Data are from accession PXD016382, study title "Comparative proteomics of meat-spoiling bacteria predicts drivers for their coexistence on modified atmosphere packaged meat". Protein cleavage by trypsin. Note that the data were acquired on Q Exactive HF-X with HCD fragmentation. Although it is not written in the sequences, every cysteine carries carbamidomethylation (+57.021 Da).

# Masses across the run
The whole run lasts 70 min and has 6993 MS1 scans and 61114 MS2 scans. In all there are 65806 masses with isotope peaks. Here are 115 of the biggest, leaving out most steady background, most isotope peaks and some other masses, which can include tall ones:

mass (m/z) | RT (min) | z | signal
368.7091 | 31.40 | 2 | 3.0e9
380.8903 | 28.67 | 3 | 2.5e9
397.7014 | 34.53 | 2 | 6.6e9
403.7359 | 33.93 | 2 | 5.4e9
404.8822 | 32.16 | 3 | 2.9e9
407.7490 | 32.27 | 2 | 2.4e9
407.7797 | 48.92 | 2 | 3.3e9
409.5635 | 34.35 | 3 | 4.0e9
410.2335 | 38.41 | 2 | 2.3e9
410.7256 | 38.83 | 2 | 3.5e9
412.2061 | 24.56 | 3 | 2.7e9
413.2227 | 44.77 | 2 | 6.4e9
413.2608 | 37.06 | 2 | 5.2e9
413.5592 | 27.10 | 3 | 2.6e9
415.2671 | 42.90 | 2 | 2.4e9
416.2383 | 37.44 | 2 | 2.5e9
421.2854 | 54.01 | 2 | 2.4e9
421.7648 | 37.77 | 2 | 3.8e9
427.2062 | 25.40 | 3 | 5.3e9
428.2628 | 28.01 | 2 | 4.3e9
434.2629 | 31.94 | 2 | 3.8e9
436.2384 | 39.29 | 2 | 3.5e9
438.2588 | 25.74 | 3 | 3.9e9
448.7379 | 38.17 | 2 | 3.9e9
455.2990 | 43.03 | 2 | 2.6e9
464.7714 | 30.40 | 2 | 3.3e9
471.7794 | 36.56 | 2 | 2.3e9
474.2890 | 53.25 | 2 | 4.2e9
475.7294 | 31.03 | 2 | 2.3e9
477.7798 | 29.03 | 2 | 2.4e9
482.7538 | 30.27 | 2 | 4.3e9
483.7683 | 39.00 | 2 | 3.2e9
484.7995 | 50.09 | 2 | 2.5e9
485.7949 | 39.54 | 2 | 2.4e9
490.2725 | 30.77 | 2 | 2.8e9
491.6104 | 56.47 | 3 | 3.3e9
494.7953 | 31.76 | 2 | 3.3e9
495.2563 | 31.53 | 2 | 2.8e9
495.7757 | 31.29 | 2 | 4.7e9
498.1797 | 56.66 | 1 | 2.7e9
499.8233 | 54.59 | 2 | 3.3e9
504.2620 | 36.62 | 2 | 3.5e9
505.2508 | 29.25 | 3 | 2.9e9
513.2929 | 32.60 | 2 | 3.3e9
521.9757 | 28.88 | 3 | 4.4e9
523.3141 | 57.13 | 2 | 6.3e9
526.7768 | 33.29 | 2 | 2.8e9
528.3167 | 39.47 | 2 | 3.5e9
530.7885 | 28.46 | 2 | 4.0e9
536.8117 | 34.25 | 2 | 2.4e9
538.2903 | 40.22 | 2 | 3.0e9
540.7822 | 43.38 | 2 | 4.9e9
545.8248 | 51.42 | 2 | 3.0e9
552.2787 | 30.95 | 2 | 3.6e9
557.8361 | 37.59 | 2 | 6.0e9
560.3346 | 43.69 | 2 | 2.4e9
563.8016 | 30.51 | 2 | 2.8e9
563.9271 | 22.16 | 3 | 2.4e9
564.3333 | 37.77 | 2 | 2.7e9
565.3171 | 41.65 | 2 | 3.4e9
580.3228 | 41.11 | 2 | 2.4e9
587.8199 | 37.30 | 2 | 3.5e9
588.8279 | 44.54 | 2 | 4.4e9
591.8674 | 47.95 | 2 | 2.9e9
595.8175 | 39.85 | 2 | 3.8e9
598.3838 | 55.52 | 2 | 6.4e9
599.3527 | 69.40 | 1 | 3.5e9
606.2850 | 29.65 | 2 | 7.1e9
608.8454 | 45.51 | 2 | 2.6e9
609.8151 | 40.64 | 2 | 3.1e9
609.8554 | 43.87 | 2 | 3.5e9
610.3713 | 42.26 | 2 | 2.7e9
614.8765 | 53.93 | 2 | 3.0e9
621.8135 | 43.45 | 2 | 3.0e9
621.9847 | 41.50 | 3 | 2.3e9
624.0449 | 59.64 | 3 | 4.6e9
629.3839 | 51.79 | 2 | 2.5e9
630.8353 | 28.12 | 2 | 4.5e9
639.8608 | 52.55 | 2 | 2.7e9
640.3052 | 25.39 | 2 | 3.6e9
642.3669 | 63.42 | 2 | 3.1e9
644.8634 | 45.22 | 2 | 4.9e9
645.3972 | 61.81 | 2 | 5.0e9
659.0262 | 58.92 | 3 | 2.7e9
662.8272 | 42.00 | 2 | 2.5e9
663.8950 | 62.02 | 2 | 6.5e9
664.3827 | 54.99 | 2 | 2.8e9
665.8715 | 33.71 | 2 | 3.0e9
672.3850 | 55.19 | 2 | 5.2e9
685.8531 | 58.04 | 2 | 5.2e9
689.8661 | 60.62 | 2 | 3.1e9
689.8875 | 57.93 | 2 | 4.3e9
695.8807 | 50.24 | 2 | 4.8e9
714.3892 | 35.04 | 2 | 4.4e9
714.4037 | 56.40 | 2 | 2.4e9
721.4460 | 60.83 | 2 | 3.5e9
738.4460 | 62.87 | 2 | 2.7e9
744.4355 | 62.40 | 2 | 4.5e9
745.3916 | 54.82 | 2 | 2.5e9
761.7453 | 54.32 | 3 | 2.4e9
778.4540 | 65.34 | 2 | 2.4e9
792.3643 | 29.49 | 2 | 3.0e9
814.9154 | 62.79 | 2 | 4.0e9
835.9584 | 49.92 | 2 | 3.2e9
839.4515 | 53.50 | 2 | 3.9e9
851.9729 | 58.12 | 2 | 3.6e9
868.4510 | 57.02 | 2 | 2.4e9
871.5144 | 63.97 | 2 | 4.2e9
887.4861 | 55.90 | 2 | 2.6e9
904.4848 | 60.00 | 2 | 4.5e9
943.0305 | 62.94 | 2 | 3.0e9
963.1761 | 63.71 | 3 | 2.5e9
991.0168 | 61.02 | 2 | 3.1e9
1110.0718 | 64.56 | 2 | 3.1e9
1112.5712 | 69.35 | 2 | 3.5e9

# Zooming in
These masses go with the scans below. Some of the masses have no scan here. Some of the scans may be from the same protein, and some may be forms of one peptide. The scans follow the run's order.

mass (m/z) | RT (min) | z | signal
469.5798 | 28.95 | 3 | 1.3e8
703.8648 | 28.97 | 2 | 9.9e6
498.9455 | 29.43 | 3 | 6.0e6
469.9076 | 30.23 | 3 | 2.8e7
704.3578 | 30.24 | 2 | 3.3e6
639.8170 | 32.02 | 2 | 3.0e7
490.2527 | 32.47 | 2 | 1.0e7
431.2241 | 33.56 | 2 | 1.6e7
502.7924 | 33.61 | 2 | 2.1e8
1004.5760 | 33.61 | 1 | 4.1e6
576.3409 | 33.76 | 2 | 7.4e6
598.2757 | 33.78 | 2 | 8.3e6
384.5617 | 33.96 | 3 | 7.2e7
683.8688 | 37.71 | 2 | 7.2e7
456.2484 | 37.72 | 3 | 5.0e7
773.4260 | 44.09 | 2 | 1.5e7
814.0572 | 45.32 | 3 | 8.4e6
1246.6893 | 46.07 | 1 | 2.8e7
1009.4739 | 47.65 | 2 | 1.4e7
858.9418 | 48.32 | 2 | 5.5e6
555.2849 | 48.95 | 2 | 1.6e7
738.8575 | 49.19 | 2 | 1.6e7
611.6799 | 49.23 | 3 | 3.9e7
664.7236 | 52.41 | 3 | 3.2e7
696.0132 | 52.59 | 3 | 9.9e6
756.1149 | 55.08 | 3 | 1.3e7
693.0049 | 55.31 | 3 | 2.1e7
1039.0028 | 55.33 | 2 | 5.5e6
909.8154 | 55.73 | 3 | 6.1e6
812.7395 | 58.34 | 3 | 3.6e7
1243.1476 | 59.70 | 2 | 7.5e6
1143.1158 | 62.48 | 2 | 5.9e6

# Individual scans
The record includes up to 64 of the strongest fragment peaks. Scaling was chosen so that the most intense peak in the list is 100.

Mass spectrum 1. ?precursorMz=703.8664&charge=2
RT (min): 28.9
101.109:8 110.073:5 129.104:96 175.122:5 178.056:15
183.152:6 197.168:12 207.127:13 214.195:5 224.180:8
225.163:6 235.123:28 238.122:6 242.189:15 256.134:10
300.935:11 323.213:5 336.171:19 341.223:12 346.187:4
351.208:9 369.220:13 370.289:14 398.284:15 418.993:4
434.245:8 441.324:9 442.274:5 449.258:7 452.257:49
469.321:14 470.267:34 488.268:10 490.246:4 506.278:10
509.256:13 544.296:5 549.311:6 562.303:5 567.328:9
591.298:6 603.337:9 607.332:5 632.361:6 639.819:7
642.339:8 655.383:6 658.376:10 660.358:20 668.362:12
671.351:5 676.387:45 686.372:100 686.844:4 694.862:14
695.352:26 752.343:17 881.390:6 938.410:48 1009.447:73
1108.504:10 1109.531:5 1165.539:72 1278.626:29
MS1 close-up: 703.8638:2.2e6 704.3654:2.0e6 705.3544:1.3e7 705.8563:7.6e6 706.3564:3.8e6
Match: KLGVAGENEYNGR, probability 0.99
Marked peaks: a1 (101.109) | y1 (175.122) | a2 (214.195) | b2-18 (224.180) | b2-17 (225.163) | b2 (242.189) | int(LGVA) (341.223) | y3 (346.187) | a4 (370.289) | b4 (398.284) | a5 (441.324) | b5 (469.321) | y4 (509.256) | y12^2 (639.819) | b7 (655.383) | prec-18^2 (694.862) | prec-17^2 (695.352) | y6 (752.343) | y7 (881.390) | y8 (938.410) | y9 (1009.447) | y10 (1108.504) | y11 (1165.539) | y12 (1278.626)

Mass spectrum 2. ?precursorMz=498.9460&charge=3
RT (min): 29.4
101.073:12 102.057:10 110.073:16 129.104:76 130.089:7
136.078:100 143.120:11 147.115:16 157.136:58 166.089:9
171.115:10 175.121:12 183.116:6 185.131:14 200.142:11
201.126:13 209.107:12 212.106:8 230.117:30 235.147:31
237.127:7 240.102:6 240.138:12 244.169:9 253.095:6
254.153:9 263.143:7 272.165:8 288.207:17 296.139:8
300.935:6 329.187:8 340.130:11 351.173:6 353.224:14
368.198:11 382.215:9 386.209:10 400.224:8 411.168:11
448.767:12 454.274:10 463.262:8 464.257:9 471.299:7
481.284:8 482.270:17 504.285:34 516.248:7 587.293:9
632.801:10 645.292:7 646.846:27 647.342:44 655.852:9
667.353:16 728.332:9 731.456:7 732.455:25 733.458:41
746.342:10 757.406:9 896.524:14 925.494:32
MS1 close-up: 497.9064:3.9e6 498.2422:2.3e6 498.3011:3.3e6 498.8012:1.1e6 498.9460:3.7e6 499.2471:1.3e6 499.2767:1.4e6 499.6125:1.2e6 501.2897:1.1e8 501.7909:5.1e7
Match: VTGATLVDTKDGSTK picked at isotope +2, probability 0.70
Marked peaks: y1-18 (129.104) | y1-17 (130.089) | y1 (147.115) | b2-18 (183.116) | b2 (201.126) | b3-18 (240.138) | b4 (329.187) | y13^2 (646.846) | y13^2 M+1 (647.342)

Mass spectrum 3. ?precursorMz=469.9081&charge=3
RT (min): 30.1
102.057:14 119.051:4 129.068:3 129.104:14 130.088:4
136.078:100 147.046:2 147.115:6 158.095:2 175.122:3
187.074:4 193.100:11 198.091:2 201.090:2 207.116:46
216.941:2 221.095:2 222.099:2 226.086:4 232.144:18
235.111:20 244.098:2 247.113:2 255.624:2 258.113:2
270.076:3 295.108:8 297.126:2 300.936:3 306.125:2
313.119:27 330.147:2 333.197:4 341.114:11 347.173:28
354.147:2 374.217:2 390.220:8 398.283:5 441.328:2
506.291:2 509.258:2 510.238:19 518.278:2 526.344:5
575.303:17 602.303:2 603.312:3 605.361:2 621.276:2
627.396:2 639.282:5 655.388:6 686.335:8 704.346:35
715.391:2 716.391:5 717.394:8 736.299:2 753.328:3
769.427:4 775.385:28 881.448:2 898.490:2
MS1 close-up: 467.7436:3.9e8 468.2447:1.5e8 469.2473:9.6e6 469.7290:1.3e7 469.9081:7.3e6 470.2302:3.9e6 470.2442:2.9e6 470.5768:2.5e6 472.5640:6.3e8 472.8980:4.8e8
Against scan 1, this peptide measures about 0.98 Da heavier. Shared peaks include scan 1's b4, b7 and y1. Moved by the same mass: that scan's y3 to 347.173, y4 to 510.238, y6 to 753.328.
Match: KLGVAGENEYN[Deamidated]GR, probability 0.99
Marked peaks: imm(E) (102.057) | imm(Y) (136.078) | y1-17 (158.095) | y1 (175.122) | y2 (232.144) | y4-17^2 (247.113) | y4^2 (255.624) | int(AGE) (258.113) | y3-17 (330.147) | y3 (347.173) | b4 (398.283) | y4 (510.238) | b6 (526.344) | y5-18 (621.276) | a7 (627.396) | y5 (639.282) | b7 (655.388) | y6-17 (736.299) | y6 (753.328) | b8 (769.427) | b9-17 (881.448)

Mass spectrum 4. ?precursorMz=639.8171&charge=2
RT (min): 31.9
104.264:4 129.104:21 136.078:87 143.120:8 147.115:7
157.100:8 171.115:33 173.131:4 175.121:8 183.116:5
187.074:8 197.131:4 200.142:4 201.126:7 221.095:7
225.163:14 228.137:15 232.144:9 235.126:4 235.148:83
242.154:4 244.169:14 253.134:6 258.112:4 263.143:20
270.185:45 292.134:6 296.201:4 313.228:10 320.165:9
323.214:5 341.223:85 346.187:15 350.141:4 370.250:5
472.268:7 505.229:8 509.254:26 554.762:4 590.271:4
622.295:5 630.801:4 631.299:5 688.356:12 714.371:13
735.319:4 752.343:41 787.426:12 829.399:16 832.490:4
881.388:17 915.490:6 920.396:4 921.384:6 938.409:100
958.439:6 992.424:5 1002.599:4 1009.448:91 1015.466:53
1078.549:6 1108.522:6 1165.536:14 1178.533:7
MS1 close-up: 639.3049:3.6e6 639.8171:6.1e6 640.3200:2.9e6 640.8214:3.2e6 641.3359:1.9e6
Relative to scan 1, the neutral mass is about 128.10 Da lighter. The peaks in common include that scan's y3, y4, y6, y7, y8, y9, y10 and y11. Shifted by that mass: scan 1's b4 to 270.185 (b3 here), b5 to 341.223 (b4 here).
Match: LGVAGENEYNGR, probability 0.99
Marked peaks: int(GV-28) (129.104) | imm(Y) (136.078) | a2 (143.120) | int(GV) (157.100) | b2 (171.115) | y1 (175.121) | int(GE) (187.074) | int(GVA) (228.137) | y2 (232.144) | int(AGE) (258.112) | b3 (270.185) | a4 (313.228) | b4-18 (323.214) | b4 (341.223) | y3 (346.187) | y9^2 (505.229) | y4 (509.254) | y10^2 (554.762) | prec-17^2 (631.299) | y6-17 (735.319) | y6 (752.343) | y7 (881.388) | y8-18 (920.396) | y8-17 (921.384) | y8 (938.409) | y9-17 (992.424) | y9 (1009.448) | y10 (1108.522) | y11 (1165.536)
Further peaks fit a co-eluting peptide: VYGEDGGQMPPK/2 at m/z 639.31, with y1 (147.115) | y2 (244.169) | b2 (263.143) | b3 (320.165) | y4 (472.268) | y7 (714.371) | y8 (829.399) | y9 (958.439) | y10 (1015.466) | y11 (1178.533)

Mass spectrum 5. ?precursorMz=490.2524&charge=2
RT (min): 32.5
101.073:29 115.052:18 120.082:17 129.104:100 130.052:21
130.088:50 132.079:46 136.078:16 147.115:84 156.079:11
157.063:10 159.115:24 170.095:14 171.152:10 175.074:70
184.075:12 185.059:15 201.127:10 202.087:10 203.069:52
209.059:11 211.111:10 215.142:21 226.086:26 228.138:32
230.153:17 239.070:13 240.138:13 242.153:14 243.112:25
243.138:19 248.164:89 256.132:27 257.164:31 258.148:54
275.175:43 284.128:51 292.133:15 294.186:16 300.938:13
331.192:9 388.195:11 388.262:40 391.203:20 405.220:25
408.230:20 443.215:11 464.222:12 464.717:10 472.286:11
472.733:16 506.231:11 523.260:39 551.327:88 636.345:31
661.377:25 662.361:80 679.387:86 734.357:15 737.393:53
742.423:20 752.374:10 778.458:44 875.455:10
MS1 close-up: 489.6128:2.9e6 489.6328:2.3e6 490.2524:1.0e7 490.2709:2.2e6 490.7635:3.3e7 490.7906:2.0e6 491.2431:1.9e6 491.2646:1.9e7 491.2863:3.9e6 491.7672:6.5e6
Match: NQTIDNFK, probability 0.99
Marked peaks: imm(Q) (101.073) | imm(F) (120.082) | y1-18 (129.104) | y1-17 (130.088) | y1 (147.115) | b2-17 (226.086) | b2 (243.112) | y2 (294.186) | y3-17 (391.203) | y3 (408.230) | y4-17 (506.231) | y4 (523.260) | y5 (636.345) | y6 (737.393)
Further peaks fit a co-eluting peptide: NSVQYLQK/2 at m/z 490.27, with b2 (202.087) | y2 (275.175) | y3 (388.262) | y4 (551.327) | y5 (679.387) | y6 (778.458)

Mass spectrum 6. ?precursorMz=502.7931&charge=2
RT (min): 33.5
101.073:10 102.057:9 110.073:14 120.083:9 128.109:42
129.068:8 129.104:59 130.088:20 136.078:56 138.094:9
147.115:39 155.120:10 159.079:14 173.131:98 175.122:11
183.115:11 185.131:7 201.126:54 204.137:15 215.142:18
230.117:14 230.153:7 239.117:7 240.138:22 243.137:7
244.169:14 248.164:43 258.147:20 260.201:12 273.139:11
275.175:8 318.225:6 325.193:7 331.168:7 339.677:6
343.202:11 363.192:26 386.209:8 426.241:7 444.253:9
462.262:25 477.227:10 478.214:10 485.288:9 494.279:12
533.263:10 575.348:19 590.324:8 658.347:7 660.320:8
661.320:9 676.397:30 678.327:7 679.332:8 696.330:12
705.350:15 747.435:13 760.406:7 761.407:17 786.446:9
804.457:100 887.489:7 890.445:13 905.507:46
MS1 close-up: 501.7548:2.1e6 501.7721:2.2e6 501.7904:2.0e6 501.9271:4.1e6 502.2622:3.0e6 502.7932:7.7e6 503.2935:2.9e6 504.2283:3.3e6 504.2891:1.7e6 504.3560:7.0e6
Match: VTGATLVDTK, probability 0.99
Marked peaks: int(GA-28) (101.073) | int(GA) (129.068) | y1-18 (129.104) | y1-17 (130.088) | y1 (147.115) | int(TG) (159.079) | a2 (173.131) | b2-18 (183.115) | b2 (201.126) | int(TL) (215.142) | int(TGA) (230.117) | a3 (230.153) | b3-18 (240.138) | y2 (248.164) | b3 (258.147) | int(TGAT) (331.168) | int(GATL) (343.202) | y3 (363.192) | y4-18 (444.253) | y4 (462.262) | prec-17^2 (494.279) | y5 (575.348) | y6 (676.397) | y7 (747.435) | y8-18 (786.446) | y8 (804.457) | y9-18 (887.489) | y9 (905.507)

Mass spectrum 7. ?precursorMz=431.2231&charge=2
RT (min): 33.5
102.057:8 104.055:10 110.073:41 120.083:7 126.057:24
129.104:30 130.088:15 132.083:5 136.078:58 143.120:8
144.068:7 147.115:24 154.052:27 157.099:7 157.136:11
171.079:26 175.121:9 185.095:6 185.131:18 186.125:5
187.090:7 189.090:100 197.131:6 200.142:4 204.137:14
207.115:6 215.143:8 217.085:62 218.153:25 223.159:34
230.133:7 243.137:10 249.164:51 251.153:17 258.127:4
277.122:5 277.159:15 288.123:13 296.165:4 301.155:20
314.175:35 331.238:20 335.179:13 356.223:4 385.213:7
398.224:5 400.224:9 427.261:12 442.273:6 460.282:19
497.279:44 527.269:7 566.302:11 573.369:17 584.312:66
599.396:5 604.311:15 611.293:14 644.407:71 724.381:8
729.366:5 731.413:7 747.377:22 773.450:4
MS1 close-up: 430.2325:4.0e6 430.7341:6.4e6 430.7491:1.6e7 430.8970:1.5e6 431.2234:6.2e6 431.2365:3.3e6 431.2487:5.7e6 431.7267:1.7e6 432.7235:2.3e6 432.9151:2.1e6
Match: HIFEMGK, probability 0.99
Marked peaks: imm(E) (102.057) | imm(M) (104.055) | imm(H) (110.073) | imm(F) (120.083) | y1-18 (129.104) | y1-17 (130.088) | y1 (147.115) | y2-18 (186.125) | y2 (204.137) | a2 (223.159) | b2 (251.153) | y3 (335.179) | b3 (398.224) | b4 (527.269) | y5 (611.293) | y6 (724.381)
Further peaks fit a co-eluting peptide: SEAIEIAK/2 at m/z 430.75, with b2 (217.085) | y2 (218.153) | b3 (288.123) | y3 (331.238) | y4 (460.282) | y5 (573.369) | y6 (644.407) | y7 (773.450)

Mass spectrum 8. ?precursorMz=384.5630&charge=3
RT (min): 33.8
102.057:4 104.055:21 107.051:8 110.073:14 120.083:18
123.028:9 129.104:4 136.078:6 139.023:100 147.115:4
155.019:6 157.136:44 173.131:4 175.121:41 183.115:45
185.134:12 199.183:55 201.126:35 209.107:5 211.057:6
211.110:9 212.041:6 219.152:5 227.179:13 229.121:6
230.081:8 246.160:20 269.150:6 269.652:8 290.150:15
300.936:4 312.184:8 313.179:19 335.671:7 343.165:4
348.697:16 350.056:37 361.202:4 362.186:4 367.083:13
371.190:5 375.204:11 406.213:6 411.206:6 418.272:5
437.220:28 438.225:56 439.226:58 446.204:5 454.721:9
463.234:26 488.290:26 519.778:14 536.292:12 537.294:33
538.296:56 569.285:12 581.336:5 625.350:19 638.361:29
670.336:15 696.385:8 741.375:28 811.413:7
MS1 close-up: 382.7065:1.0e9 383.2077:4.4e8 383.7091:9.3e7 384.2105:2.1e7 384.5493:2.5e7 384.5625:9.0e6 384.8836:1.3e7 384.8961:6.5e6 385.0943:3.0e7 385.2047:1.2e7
Match: AIIIATGAEHR, probability 0.99
Marked peaks: imm(E) (102.057) | imm(H) (110.073) | a2 (157.136) | y1 (175.121) | y2 (312.184) | y6^2 (335.671) | y7-18^2 (362.186) | y7^2 (371.190) | y5 (569.285) | y6 (670.336) | y7 (741.375)

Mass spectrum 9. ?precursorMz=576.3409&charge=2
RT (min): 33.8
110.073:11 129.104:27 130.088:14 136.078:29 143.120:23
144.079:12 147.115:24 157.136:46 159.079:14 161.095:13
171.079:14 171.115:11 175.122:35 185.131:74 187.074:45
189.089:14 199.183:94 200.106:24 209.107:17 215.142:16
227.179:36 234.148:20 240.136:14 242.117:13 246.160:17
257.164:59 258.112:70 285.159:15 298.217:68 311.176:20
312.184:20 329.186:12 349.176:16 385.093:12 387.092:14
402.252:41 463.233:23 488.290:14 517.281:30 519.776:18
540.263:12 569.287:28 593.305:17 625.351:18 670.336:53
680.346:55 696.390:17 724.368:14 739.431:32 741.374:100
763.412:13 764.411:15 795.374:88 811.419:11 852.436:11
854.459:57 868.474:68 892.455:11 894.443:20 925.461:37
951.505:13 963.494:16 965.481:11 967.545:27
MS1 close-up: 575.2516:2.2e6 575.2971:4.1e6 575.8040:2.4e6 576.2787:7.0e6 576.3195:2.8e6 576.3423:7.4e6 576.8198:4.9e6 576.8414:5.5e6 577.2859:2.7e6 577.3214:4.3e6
The same neutral mass as scan 8, at another charge and at about the same time. The peaks in common include scan 8's y1, y2, y5, y6 and y7.
Match: AIIIATGAEHR, probability 0.99
Marked peaks: imm(H) (110.073) | a2 (157.136) | y1 (175.122) | b2 (185.131) | int(GAE) (258.112) | b3 (298.217) | y2 (312.184) | y5 (569.287) | y6 (670.336) | y7 (741.374) | y8 (854.459) | y9 (967.545)

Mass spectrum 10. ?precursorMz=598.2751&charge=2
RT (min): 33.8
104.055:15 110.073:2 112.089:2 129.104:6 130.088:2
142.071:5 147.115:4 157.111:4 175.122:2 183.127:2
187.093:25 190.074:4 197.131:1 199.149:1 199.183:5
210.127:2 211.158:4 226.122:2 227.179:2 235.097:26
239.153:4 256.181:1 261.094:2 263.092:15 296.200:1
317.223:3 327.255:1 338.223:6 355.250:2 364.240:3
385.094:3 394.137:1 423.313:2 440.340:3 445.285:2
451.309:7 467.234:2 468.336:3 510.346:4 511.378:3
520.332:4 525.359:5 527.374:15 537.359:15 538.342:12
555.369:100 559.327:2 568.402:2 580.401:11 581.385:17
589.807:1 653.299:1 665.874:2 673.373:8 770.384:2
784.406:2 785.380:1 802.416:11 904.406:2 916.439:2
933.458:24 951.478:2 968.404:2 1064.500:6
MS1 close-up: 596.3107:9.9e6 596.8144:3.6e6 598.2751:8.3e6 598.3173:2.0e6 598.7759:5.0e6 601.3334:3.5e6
Match: MMMENNQGLK, probability 0.99
Marked peaks: imm(M) (104.055) | y1-18 (129.104) | y1-17 (130.088) | y1 (147.115) | a2 (235.097) | b2 (263.092) | y3 (317.223) | b3 (394.137) | y4 (445.285) | y8^2 (467.234) | y5 (559.327) | y6 (673.373) | y7-18 (784.406) | y7 (802.416) | y8-17 (916.439) | y8 (933.458) | y9 (1064.500)

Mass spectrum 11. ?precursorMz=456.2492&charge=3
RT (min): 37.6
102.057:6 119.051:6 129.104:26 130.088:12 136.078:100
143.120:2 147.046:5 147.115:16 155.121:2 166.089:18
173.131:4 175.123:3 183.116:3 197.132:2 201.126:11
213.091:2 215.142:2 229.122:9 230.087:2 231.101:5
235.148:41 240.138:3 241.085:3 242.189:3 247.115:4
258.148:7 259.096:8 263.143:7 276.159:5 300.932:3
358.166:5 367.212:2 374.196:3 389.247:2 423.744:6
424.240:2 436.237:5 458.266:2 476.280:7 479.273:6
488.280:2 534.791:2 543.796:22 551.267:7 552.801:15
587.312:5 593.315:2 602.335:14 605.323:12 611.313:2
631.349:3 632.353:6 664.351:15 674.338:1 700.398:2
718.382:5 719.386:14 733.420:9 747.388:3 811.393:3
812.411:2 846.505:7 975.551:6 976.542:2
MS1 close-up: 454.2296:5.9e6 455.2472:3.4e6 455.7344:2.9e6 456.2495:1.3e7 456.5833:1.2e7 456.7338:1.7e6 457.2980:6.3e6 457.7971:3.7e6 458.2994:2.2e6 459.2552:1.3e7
Match: YVEELKESLEK, probability 0.99
Marked peaks: imm(E) (102.057) | y1-18 (129.104) | y1-17 (130.088) | imm(Y) (136.078) | y1 (147.115) | int(SL-28) (173.131) | int(SL-18) (183.116) | int(SL) (201.126) | int(VE) (229.122) | int(EE-28) (231.101) | a2 (235.148) | int(EE-18) (241.085) | int(LK) (242.189) | y2-18 (258.148) | int(EE) (259.096) | b2 (263.143) | y2 (276.159) | int(VEE) (358.166) | y6^2 (367.212) | y3 (389.247) | y4-18 (458.266) | y4 (476.280) | y8-18^2 (479.273) | y8^2 (488.280) | y9-18^2 (543.796) | y9^2 (552.801) | y5-18 (587.312) | y10^2 (602.335) | y5 (605.323) | y6 (733.420) | y7 (846.505) | y8 (975.551)
Further peaks fit a co-eluting peptide: VM[Oxidation]IDNFR/2 at m/z 455.73, with y1 (175.123) | b2 (247.115) | y3 (436.237) | y4 (551.267) | y5 (664.351) | y6 (811.393)

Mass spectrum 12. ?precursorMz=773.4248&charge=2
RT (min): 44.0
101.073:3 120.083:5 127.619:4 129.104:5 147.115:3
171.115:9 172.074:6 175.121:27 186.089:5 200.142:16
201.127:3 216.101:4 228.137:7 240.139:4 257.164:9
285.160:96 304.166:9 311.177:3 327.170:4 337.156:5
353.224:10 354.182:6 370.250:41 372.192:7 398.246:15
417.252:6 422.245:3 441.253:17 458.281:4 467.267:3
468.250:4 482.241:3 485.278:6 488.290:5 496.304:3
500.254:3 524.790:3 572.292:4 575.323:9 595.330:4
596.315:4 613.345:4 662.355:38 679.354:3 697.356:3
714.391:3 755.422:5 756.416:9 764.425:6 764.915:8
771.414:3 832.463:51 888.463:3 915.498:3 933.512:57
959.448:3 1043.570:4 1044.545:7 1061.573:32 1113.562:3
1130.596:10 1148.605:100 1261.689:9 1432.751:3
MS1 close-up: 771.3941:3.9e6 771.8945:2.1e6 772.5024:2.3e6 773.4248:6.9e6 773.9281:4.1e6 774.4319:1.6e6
Match: IGNISQTGISSAIER, probability 0.99
Marked peaks: imm(Q) (101.073) | b2 (171.115) | int(GN) (172.074) | y1 (175.121) | int(NI-28) (200.142) | int(IS) (201.127) | int(SQ) (216.101) | int(NI) (228.137) | a3 (257.164) | b3 (285.160) | y2 (304.166) | a4 (370.250) | int(GNIS) (372.192) | b4 (398.246) | y3 (417.252) | b5-18 (467.267) | b5-17 (468.250) | b5 (485.278) | y4 (488.290) | y5 (575.323) | b6-18 (595.330) | b6-17 (596.315) | b6 (613.345) | y6 (662.355) | b7-17 (697.356) | b7 (714.391) | prec-18^2 (764.425) | prec-17^2 (764.915) | b8 (771.414) | y8 (832.463) | y9-18 (915.498) | y9 (933.512) | y10-18 (1043.570) | y10-17 (1044.545) | y10 (1061.573) | y11-18 (1130.596) | y11 (1148.605) | y12 (1261.689) | y14 (1432.751)

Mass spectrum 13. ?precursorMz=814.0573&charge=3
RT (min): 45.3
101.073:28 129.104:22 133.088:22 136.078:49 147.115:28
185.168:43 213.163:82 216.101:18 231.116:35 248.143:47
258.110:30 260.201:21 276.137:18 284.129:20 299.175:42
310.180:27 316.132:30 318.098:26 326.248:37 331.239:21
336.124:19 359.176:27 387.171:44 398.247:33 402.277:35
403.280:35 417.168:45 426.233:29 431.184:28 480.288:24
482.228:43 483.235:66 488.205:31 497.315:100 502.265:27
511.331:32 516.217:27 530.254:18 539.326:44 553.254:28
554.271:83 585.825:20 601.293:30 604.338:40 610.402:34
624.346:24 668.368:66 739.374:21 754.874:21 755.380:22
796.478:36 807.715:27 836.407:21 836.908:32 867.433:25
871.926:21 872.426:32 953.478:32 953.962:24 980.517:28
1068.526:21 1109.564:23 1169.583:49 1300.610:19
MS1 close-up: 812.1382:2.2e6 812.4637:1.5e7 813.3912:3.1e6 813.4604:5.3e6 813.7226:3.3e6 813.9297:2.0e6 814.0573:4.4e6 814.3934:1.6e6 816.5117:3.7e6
Match: QFGAEYAYGDVQEIQDGKEYK picked at isotope +2, probability 0.98
Marked peaks: a1 (101.073) | y1-18 (129.104) | imm(Y) (136.078) | y1 (147.115) | a2 (248.143) | int(GAE) (258.110) | b2 (276.137) | y2 (310.180) | b3-17 (316.132) | int(YGD) (336.124) | b4-17 (387.171) | b5-17 (516.217) | y5 (624.346) | y6 (739.374) | y13^2 (754.874) | y13^2 M+1 (755.380) | prec-17^3 (807.715) | y14^2 (836.407) | y14^2 M+1 (836.908) | y7 (867.433) | y15^2 (871.926) | y15^2 M+1 (872.426) | y8 (980.517) | y9 (1109.564)

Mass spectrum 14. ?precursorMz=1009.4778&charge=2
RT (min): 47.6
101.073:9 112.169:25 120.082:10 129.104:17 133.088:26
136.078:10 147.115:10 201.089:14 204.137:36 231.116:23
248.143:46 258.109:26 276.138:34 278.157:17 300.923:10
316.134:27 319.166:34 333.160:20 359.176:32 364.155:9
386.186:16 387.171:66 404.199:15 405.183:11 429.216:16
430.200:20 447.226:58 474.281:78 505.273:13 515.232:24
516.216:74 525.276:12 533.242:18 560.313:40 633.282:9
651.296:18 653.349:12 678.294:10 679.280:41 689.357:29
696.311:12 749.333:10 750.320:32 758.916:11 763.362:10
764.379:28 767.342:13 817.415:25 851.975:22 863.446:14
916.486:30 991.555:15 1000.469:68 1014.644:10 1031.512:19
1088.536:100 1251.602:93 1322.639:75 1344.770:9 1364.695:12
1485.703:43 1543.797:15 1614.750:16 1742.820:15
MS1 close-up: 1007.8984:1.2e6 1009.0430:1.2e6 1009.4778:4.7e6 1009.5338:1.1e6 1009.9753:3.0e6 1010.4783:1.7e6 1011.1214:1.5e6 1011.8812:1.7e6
Match: QFGAEYAYGDVQEIQDGK, probability 0.99
Marked peaks: a1 (101.073) | imm(F) (120.082) | y1-18 (129.104) | imm(Y) (136.078) | y1 (147.115) | int(AE) (201.089) | y2 (204.137) | a2 (248.143) | b2 (276.138) | b3-17 (316.134) | y3 (319.166) | b3 (333.160) | int(AEY) (364.155) | b4-18 (386.186) | b4-17 (387.171) | b4 (404.199) | int(FGAE) (405.183) | y4-18 (429.216) | y4-17 (430.200) | y4 (447.226) | b5-18 (515.232) | b5-17 (516.216) | b5 (533.242) | y5 (560.313) | b6-18 (678.294) | b6-17 (679.280) | y6 (689.357) | b6 (696.311) | b7-18 (749.333) | b7-17 (750.320) | b7 (767.342) | y7 (817.415) | y8 (916.486) | prec-18^2 (1000.469) | y9 (1031.512) | y10 (1088.536) | y11 (1251.602) | y12 (1322.639) | y13 (1485.703) | y14 (1614.750) | y16 (1742.820)

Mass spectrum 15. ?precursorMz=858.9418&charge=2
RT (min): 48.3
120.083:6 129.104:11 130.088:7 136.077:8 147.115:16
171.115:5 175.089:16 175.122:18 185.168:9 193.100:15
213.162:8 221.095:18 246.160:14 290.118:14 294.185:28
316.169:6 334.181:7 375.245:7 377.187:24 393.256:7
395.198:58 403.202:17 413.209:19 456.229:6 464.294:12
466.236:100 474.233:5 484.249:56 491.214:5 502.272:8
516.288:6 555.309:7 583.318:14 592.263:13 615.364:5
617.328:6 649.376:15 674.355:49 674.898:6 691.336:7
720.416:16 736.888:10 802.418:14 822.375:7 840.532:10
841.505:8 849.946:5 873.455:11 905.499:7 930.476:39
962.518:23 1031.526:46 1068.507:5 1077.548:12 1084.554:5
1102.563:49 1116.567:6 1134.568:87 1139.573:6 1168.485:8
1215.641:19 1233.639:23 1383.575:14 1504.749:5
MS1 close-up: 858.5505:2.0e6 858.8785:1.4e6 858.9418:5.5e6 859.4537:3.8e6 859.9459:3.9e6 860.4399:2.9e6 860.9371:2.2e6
Match: [Gln->pyro-Glu]-QVTTAVGDGGQAGQAVFK, probability 0.99
Marked peaks: imm(F) (120.083) | y1-18 (129.104) | y1-17 (130.088) | y1 (147.115) | int(AV) (171.115) | b2-18 (193.100) | y2 (294.185) | y3-18 (375.245) | y3 (393.256) | b4-18 (395.198) | b4 (413.209) | y4 (464.294) | b5-18 (466.236) | b5 (484.249) | b6 (583.318) | y13^2 (617.328) | y6 (649.376) | y7 (720.416) | prec-18^2 (849.946) | y9 (905.499) | y10 (962.518) | b12 (1068.507) | y11 (1077.548) | y12-18 (1116.567) | y12 (1134.568) | y13 (1233.639)

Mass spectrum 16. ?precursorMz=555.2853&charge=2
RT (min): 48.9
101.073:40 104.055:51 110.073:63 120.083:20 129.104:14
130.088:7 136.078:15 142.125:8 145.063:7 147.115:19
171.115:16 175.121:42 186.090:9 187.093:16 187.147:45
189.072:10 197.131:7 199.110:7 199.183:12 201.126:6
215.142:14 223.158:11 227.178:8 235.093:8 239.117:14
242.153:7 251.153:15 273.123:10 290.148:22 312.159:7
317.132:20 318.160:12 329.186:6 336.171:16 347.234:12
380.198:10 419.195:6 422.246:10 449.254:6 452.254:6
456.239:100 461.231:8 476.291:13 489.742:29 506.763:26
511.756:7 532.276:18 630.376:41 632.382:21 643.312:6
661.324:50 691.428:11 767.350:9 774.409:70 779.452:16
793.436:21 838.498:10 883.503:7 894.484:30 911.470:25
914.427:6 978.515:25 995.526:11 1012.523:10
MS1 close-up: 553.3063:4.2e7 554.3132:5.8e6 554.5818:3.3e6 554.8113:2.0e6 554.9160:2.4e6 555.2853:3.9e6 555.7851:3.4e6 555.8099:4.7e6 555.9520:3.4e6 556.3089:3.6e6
Match: MGQYPWSLK, probability 0.90
Marked peaks: imm(Q) (101.073) | imm(M) (104.055) | y1-18 (129.104) | y1-17 (130.088) | imm(Y) (136.078) | y1 (147.115) | b2 (189.072) | b3 (317.132) | y3 (347.234) | y5 (630.376) | y6 (793.436) | y8 (978.515)
Further peaks fit a co-eluting peptide: LTDFGVTLSR/2 at m/z 554.81, with y1 (175.121) | b2 (215.142) | y4 (476.291) | y6 (632.382) | y7 (779.452) | y8 (894.484) | y9 (995.526)

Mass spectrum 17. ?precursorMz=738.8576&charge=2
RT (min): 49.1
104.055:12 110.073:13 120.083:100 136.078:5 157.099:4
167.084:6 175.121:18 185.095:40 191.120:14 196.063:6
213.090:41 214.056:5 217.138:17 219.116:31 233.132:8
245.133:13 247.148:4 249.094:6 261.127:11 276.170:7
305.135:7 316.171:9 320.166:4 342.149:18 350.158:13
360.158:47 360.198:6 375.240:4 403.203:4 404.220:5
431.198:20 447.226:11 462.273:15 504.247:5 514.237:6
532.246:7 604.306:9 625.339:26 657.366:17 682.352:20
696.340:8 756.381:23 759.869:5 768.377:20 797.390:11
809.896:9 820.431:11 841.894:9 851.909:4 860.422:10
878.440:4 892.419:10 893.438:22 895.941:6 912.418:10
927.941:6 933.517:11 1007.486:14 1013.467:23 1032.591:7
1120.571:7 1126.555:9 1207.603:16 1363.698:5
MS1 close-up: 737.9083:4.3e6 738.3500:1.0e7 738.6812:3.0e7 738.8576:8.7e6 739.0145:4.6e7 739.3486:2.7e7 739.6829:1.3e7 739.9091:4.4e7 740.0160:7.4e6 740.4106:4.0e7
Match: FAMLTDTGYVSDR picked at isotope +1, probability 0.99
Marked peaks: imm(M) (104.055) | imm(F) (120.083) | imm(Y) (136.078) | y1 (175.121) | a2 (191.120) | b2 (219.116) | int(AML) (316.171) | int(GYV) (320.166) | b3 (350.158) | y3-17 (360.158) | y6 (696.340) | y7 (797.390) | y8 (912.418) | y9 (1013.467) | y10 (1126.555)

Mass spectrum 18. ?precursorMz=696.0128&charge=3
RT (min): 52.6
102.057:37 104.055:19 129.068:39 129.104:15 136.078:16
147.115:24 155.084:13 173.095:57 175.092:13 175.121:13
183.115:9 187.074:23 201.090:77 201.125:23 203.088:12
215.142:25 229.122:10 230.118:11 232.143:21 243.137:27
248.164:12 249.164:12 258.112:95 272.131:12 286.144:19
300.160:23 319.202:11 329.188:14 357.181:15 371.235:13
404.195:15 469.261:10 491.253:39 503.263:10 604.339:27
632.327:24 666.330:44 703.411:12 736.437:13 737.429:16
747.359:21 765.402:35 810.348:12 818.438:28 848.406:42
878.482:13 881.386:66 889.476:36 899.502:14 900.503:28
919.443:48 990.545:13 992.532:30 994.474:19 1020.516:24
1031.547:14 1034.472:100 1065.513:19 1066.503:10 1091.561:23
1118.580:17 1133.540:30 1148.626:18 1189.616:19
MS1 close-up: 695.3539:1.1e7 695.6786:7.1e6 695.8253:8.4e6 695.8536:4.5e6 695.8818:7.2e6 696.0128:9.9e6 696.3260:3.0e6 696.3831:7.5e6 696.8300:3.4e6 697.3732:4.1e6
Match: GHLSNEDGAIAMADVLGDATK picked at isotope +1, probability 0.99
Marked peaks: imm(E) (102.057) | imm(M) (104.055) | y1-18 (129.104) | y1 (147.115) | y2 (248.164) | int(ADV) (286.144) | y3 (319.202) | int(DGAI) (357.181) | y5 (491.253) | y6 (604.339) | y7 (703.411) | b8 (810.348) | y8 (818.438) | b9 (881.386) | y9 (889.476) | b19^2 (919.443) | b10 (994.474) | y10 (1020.516) | b11 (1065.513) | y11 (1091.561)

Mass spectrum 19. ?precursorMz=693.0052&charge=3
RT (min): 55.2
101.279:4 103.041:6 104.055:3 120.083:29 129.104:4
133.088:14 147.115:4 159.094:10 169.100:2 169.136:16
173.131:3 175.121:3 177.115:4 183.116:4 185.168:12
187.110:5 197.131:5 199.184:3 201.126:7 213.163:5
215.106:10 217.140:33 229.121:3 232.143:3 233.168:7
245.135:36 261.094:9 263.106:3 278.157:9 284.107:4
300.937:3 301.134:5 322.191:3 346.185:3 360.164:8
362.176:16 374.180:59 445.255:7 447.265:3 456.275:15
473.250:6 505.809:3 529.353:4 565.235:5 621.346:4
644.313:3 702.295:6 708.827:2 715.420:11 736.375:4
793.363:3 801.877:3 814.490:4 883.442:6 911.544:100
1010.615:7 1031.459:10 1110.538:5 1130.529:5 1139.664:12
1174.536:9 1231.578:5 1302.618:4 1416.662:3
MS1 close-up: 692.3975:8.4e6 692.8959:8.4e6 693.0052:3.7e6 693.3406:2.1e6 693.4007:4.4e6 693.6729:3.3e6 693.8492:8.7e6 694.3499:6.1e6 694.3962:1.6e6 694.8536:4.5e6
Match: VDFIWNATVSEIHGDDMK, probability 0.99
Marked peaks: imm(M) (104.055) | imm(F) (120.083) | y1-18 (129.104) | y1 (147.115) | imm(W) (159.094) | a2 (187.110) | b2 (215.106) | y2 (278.157) | b3 (362.176) | y5 (565.235) | y6 (702.295) | y14-17^2 (793.363) | y14^2 (801.877) | y9 (1031.459) | y10 (1130.529) | y11 (1231.578) | y12 (1302.618) | y13 (1416.662)
Further peaks fit a co-eluting peptide: IMEVPVGEALIGR/2 at m/z 692.40, with y1 (175.121) | y2 (232.143) | b2 (245.135) | b3 (374.180) | b4 (473.250) | y5 (529.353) | y7 (715.420) | y8 (814.490) | y9 (911.544) | y10 (1010.615) | y11 (1139.664)

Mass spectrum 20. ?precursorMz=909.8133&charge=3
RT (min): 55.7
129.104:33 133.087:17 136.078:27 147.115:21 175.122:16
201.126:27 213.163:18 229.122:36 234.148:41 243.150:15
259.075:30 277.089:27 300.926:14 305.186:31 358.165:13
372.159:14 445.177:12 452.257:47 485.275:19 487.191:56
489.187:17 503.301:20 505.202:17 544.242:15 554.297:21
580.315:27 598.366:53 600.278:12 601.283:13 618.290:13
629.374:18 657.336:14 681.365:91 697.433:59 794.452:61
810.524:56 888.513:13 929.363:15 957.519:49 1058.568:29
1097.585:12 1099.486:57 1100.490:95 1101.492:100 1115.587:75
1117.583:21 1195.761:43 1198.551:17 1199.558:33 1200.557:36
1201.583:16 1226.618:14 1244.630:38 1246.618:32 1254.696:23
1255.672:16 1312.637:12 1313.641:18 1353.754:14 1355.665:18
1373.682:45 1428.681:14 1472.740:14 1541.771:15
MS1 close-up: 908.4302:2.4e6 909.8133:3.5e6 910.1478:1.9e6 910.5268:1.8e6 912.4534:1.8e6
Match: NKELIVIGGGDSAVEEGTYLTQFASK picked at isotope +1, probability 0.99
Marked peaks: y1-18 (129.104) | imm(Y) (136.078) | y1 (147.115) | int(VE-28) (201.126) | int(IV) (213.163) | int(VE) (229.122) | y2 (234.148) | b2 (243.150) | y3 (305.186) | int(VEE) (358.165) | y4 (452.257) | b4 (485.275) | y5 (580.315) | b5 (598.366) | y6 (681.365) | b6 (697.433) | y7 (794.452) | b7 (810.524) | y8 (957.519) | y9 (1058.568) | y10-18 (1097.585) | y10 (1115.587) | y11-18 (1226.618) | y11 (1244.630) | b13 (1254.696) | b14 (1353.754) | y12-18 (1355.665) | y12 (1373.682) | y13 (1472.740)

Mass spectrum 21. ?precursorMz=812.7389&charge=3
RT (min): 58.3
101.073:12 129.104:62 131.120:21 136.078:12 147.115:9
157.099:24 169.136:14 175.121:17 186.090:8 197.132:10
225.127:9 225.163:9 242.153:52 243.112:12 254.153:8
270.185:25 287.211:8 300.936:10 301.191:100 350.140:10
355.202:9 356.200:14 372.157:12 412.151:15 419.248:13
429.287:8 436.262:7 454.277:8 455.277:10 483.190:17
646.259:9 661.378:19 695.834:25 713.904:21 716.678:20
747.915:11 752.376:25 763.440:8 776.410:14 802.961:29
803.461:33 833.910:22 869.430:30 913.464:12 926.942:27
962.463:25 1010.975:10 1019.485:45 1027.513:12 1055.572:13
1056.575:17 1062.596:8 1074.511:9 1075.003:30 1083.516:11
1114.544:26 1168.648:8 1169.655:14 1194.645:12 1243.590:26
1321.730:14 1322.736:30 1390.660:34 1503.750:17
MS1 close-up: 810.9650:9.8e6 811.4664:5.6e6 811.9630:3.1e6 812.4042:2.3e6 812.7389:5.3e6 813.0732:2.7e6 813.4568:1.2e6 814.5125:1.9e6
Match: GVIQNADAYLFESNHDLEMLR picked at isotope +1, probability 0.99
Marked peaks: imm(Q) (101.073) | a2 (129.104) | imm(Y) (136.078) | b2 (157.099) | y1 (175.121) | int(NA) (186.090) | int(IQ) (242.153) | int(QN) (243.112) | b3 (270.185) | int(DAY) (350.140) | int(IQN) (356.200) | int(NADA) (372.157) | y3 (419.248) | y5 (661.378) | y11^2 (695.834) | y12^2 (752.376) | y6 (776.410) | y13^2 (833.910) | y14^2 (869.430) | y7 (913.464) | y15^2 (926.942) | y16^2 (962.463) | y17-17^2 (1010.975) | y17^2 (1019.485) | y8 (1027.513) | y18-18^2 (1074.511) | y18-17^2 (1075.003) | y18^2 (1083.516) | y9 (1114.544) | y10 (1243.590) | y11 (1390.660) | y12 (1503.750)

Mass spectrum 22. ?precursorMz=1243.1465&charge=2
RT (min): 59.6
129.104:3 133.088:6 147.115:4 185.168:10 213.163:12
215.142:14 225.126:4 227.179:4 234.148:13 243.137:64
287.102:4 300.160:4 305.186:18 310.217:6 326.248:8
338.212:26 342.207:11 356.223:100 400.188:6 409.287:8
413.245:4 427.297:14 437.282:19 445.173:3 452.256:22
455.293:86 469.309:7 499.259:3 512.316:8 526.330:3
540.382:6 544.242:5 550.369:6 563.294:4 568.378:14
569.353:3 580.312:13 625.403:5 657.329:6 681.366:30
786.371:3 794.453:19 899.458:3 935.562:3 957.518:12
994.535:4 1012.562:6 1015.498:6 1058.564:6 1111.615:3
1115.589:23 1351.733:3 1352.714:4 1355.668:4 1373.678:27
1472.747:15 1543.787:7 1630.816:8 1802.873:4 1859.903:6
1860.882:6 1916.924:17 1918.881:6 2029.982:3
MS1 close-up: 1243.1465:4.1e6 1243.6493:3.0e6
Match: ELIVIGGGDSAVEEGTYLTQFASK picked at isotope +1, probability 0.99
Marked peaks: y1-18 (129.104) | y1 (147.115) | int(IV-28) (185.168) | int(IV) (213.163) | a2 (215.142) | b2-18 (225.126) | int(LI) (227.179) | y2 (234.148) | b2 (243.137) | int(GGGD) (287.102) | int(AVE) (300.160) | y3 (305.186) | int(LIV) (326.248) | b3-18 (338.212) | b3 (356.223) | a4 (427.297) | b4-18 (437.282) | y4 (452.256) | b4 (455.293) | a5 (540.382) | b5-18 (550.369) | y5-17 (563.294) | b5 (568.378) | y5 (580.312) | b6 (625.403) | y6 (681.366) | y7 (794.453) | y8 (957.518) | b11-18 (994.535) | y20^2 (1015.498) | y9 (1058.564) | b12 (1111.615) | y10 (1115.589) | y12-18 (1355.668) | y12 (1373.678) | y13 (1472.747) | y14 (1543.787) | y15 (1630.816) | y17 (1802.873) | y18 (1859.903) | y19 (1916.924) | y20 (2029.982)

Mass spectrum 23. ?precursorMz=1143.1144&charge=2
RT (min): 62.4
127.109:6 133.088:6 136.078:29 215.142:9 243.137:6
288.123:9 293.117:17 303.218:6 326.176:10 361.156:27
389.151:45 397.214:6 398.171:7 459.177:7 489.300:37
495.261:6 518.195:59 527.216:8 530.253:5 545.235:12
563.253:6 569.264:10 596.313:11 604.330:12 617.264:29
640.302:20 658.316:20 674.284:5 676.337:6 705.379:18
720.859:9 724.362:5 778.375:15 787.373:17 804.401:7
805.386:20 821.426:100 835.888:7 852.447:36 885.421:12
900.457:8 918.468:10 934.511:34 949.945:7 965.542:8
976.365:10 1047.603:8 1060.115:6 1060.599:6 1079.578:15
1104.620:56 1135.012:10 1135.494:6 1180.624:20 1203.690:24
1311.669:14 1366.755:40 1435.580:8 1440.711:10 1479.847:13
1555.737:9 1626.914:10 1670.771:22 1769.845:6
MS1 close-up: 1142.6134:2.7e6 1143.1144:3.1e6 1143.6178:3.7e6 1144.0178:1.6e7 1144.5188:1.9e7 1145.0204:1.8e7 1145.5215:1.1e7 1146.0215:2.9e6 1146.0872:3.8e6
Match: EITADGAFIYVGILPQTNSFK picked at isotope +1, probability 0.99
Marked peaks: imm(Y) (136.078) | a2 (215.142) | b2 (243.137) | int(TAD) (288.123) | b3-18 (326.176) | b4-18 (397.214) | y4 (495.261) | b5 (530.253) | b6-18 (569.264) | y5 (596.313) | b7-18 (640.302) | b7 (658.316) | b8-18 (787.373) | y7-17 (804.401) | b8 (805.386) | y7 (821.426) | b9-18 (900.457) | b9 (918.468) | y8 (934.511) | y9 (1047.603) | y10 (1104.620) | y11 (1203.690) | y12 (1366.755) | y13 (1479.847) | y14 (1626.914)

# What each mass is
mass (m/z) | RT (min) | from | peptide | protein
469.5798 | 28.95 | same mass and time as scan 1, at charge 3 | KLGVAGENEYNGR | trxB
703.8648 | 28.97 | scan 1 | KLGVAGENEYNGR | trxB
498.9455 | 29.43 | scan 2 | VTGATLVDTKDGSTK picked at isotope +2 (uncertain) | trxB, if the peptide is right
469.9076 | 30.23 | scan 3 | KLGVAGENEYN[Deamidated]GR | trxB
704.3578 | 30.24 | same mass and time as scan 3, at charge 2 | KLGVAGENEYN[Deamidated]GR | trxB
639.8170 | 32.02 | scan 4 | LGVAGENEYNGR | trxB
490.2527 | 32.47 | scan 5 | NQTIDNFK | HTH cro/C1-type domain-containing protein (A0A2R8A0J4)
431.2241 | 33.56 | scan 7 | HIFEMGK | MBL fold metallo-hydrolase (A0AAW8RG79)
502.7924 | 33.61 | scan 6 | VTGATLVDTK | trxB
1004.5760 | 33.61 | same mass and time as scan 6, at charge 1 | VTGATLVDTK | trxB
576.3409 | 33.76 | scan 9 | AIIIATGAEHR | trxB
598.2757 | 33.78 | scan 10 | MMMENNQGLK | MBL fold metallo-hydrolase (A0AAW8RG79)
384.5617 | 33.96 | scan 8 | AIIIATGAEHR | trxB
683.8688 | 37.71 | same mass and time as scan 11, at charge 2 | YVEELKESLEK | trxB
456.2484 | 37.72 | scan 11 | YVEELKESLEK | trxB
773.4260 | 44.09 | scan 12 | IGNISQTGISSAIER | HTH cro/C1-type domain-containing protein (A0A2R8A0J4)
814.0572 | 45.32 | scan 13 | QFGAEYAYGDVQEIQDGKEYK picked at isotope +2 | trxB
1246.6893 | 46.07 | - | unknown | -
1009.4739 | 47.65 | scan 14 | QFGAEYAYGDVQEIQDGK | trxB
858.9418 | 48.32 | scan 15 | [Gln->pyro-Glu]-QVTTAVGDGGQAGQAVFK | trxB
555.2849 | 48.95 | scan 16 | MGQYPWSLK | MBL fold metallo-hydrolase (A0AAW8RG79)
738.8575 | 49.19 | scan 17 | FAMLTDTGYVSDR picked at isotope +1 | MBL fold metallo-hydrolase (A0AAW8RG79)
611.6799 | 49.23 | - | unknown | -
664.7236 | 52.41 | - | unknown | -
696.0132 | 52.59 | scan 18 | GHLSNEDGAIAMADVLGDATK picked at isotope +1 | MBL fold metallo-hydrolase (A0AAW8RG79)
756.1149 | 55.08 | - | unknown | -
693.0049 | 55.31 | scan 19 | VDFIWNATVSEIHGDDMK | trxB
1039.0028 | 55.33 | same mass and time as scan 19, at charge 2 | VDFIWNATVSEIHGDDMK | trxB
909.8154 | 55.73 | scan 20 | NKELIVIGGGDSAVEEGTYLTQFASK picked at isotope +1 | trxB
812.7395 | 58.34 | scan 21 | GVIQNADAYLFESNHDLEMLR picked at isotope +1 | MBL fold metallo-hydrolase (A0AAW8RG79)
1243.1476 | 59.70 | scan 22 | ELIVIGGGDSAVEEGTYLTQFASK picked at isotope +1 | trxB
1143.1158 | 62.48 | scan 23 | EITADGAFIYVGILPQTNSFK picked at isotope +1 | trxB

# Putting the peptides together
- Scans 1, 3, 4, 6, 8, 9, 11, 13, 14, 15, 19, 20, 22 and 23: 12 peptides of Thioredoxin reductase (trxB, A0A2R7ZY51). These scans cover residues 75-95, 108-131, 146-171, 197-224, 230-250 and 287-315 of its 315 residues. Scan 2 may belong here too.
- Scans 5 and 12: 2 peptides of HTH cro/C1-type domain-containing protein (CKN69_01030, A0A2R8A0J4). These scans cover residues 21-43 of its 76 residues.
- Scans 7, 10, 16, 17, 18 and 21: 6 peptides of MBL fold metallo-hydrolase (MX635_12465, A0AAW8RG79). These scans cover residues 1-10, 107-113, 146-158, 161-190 and 198-218 of its 270 residues.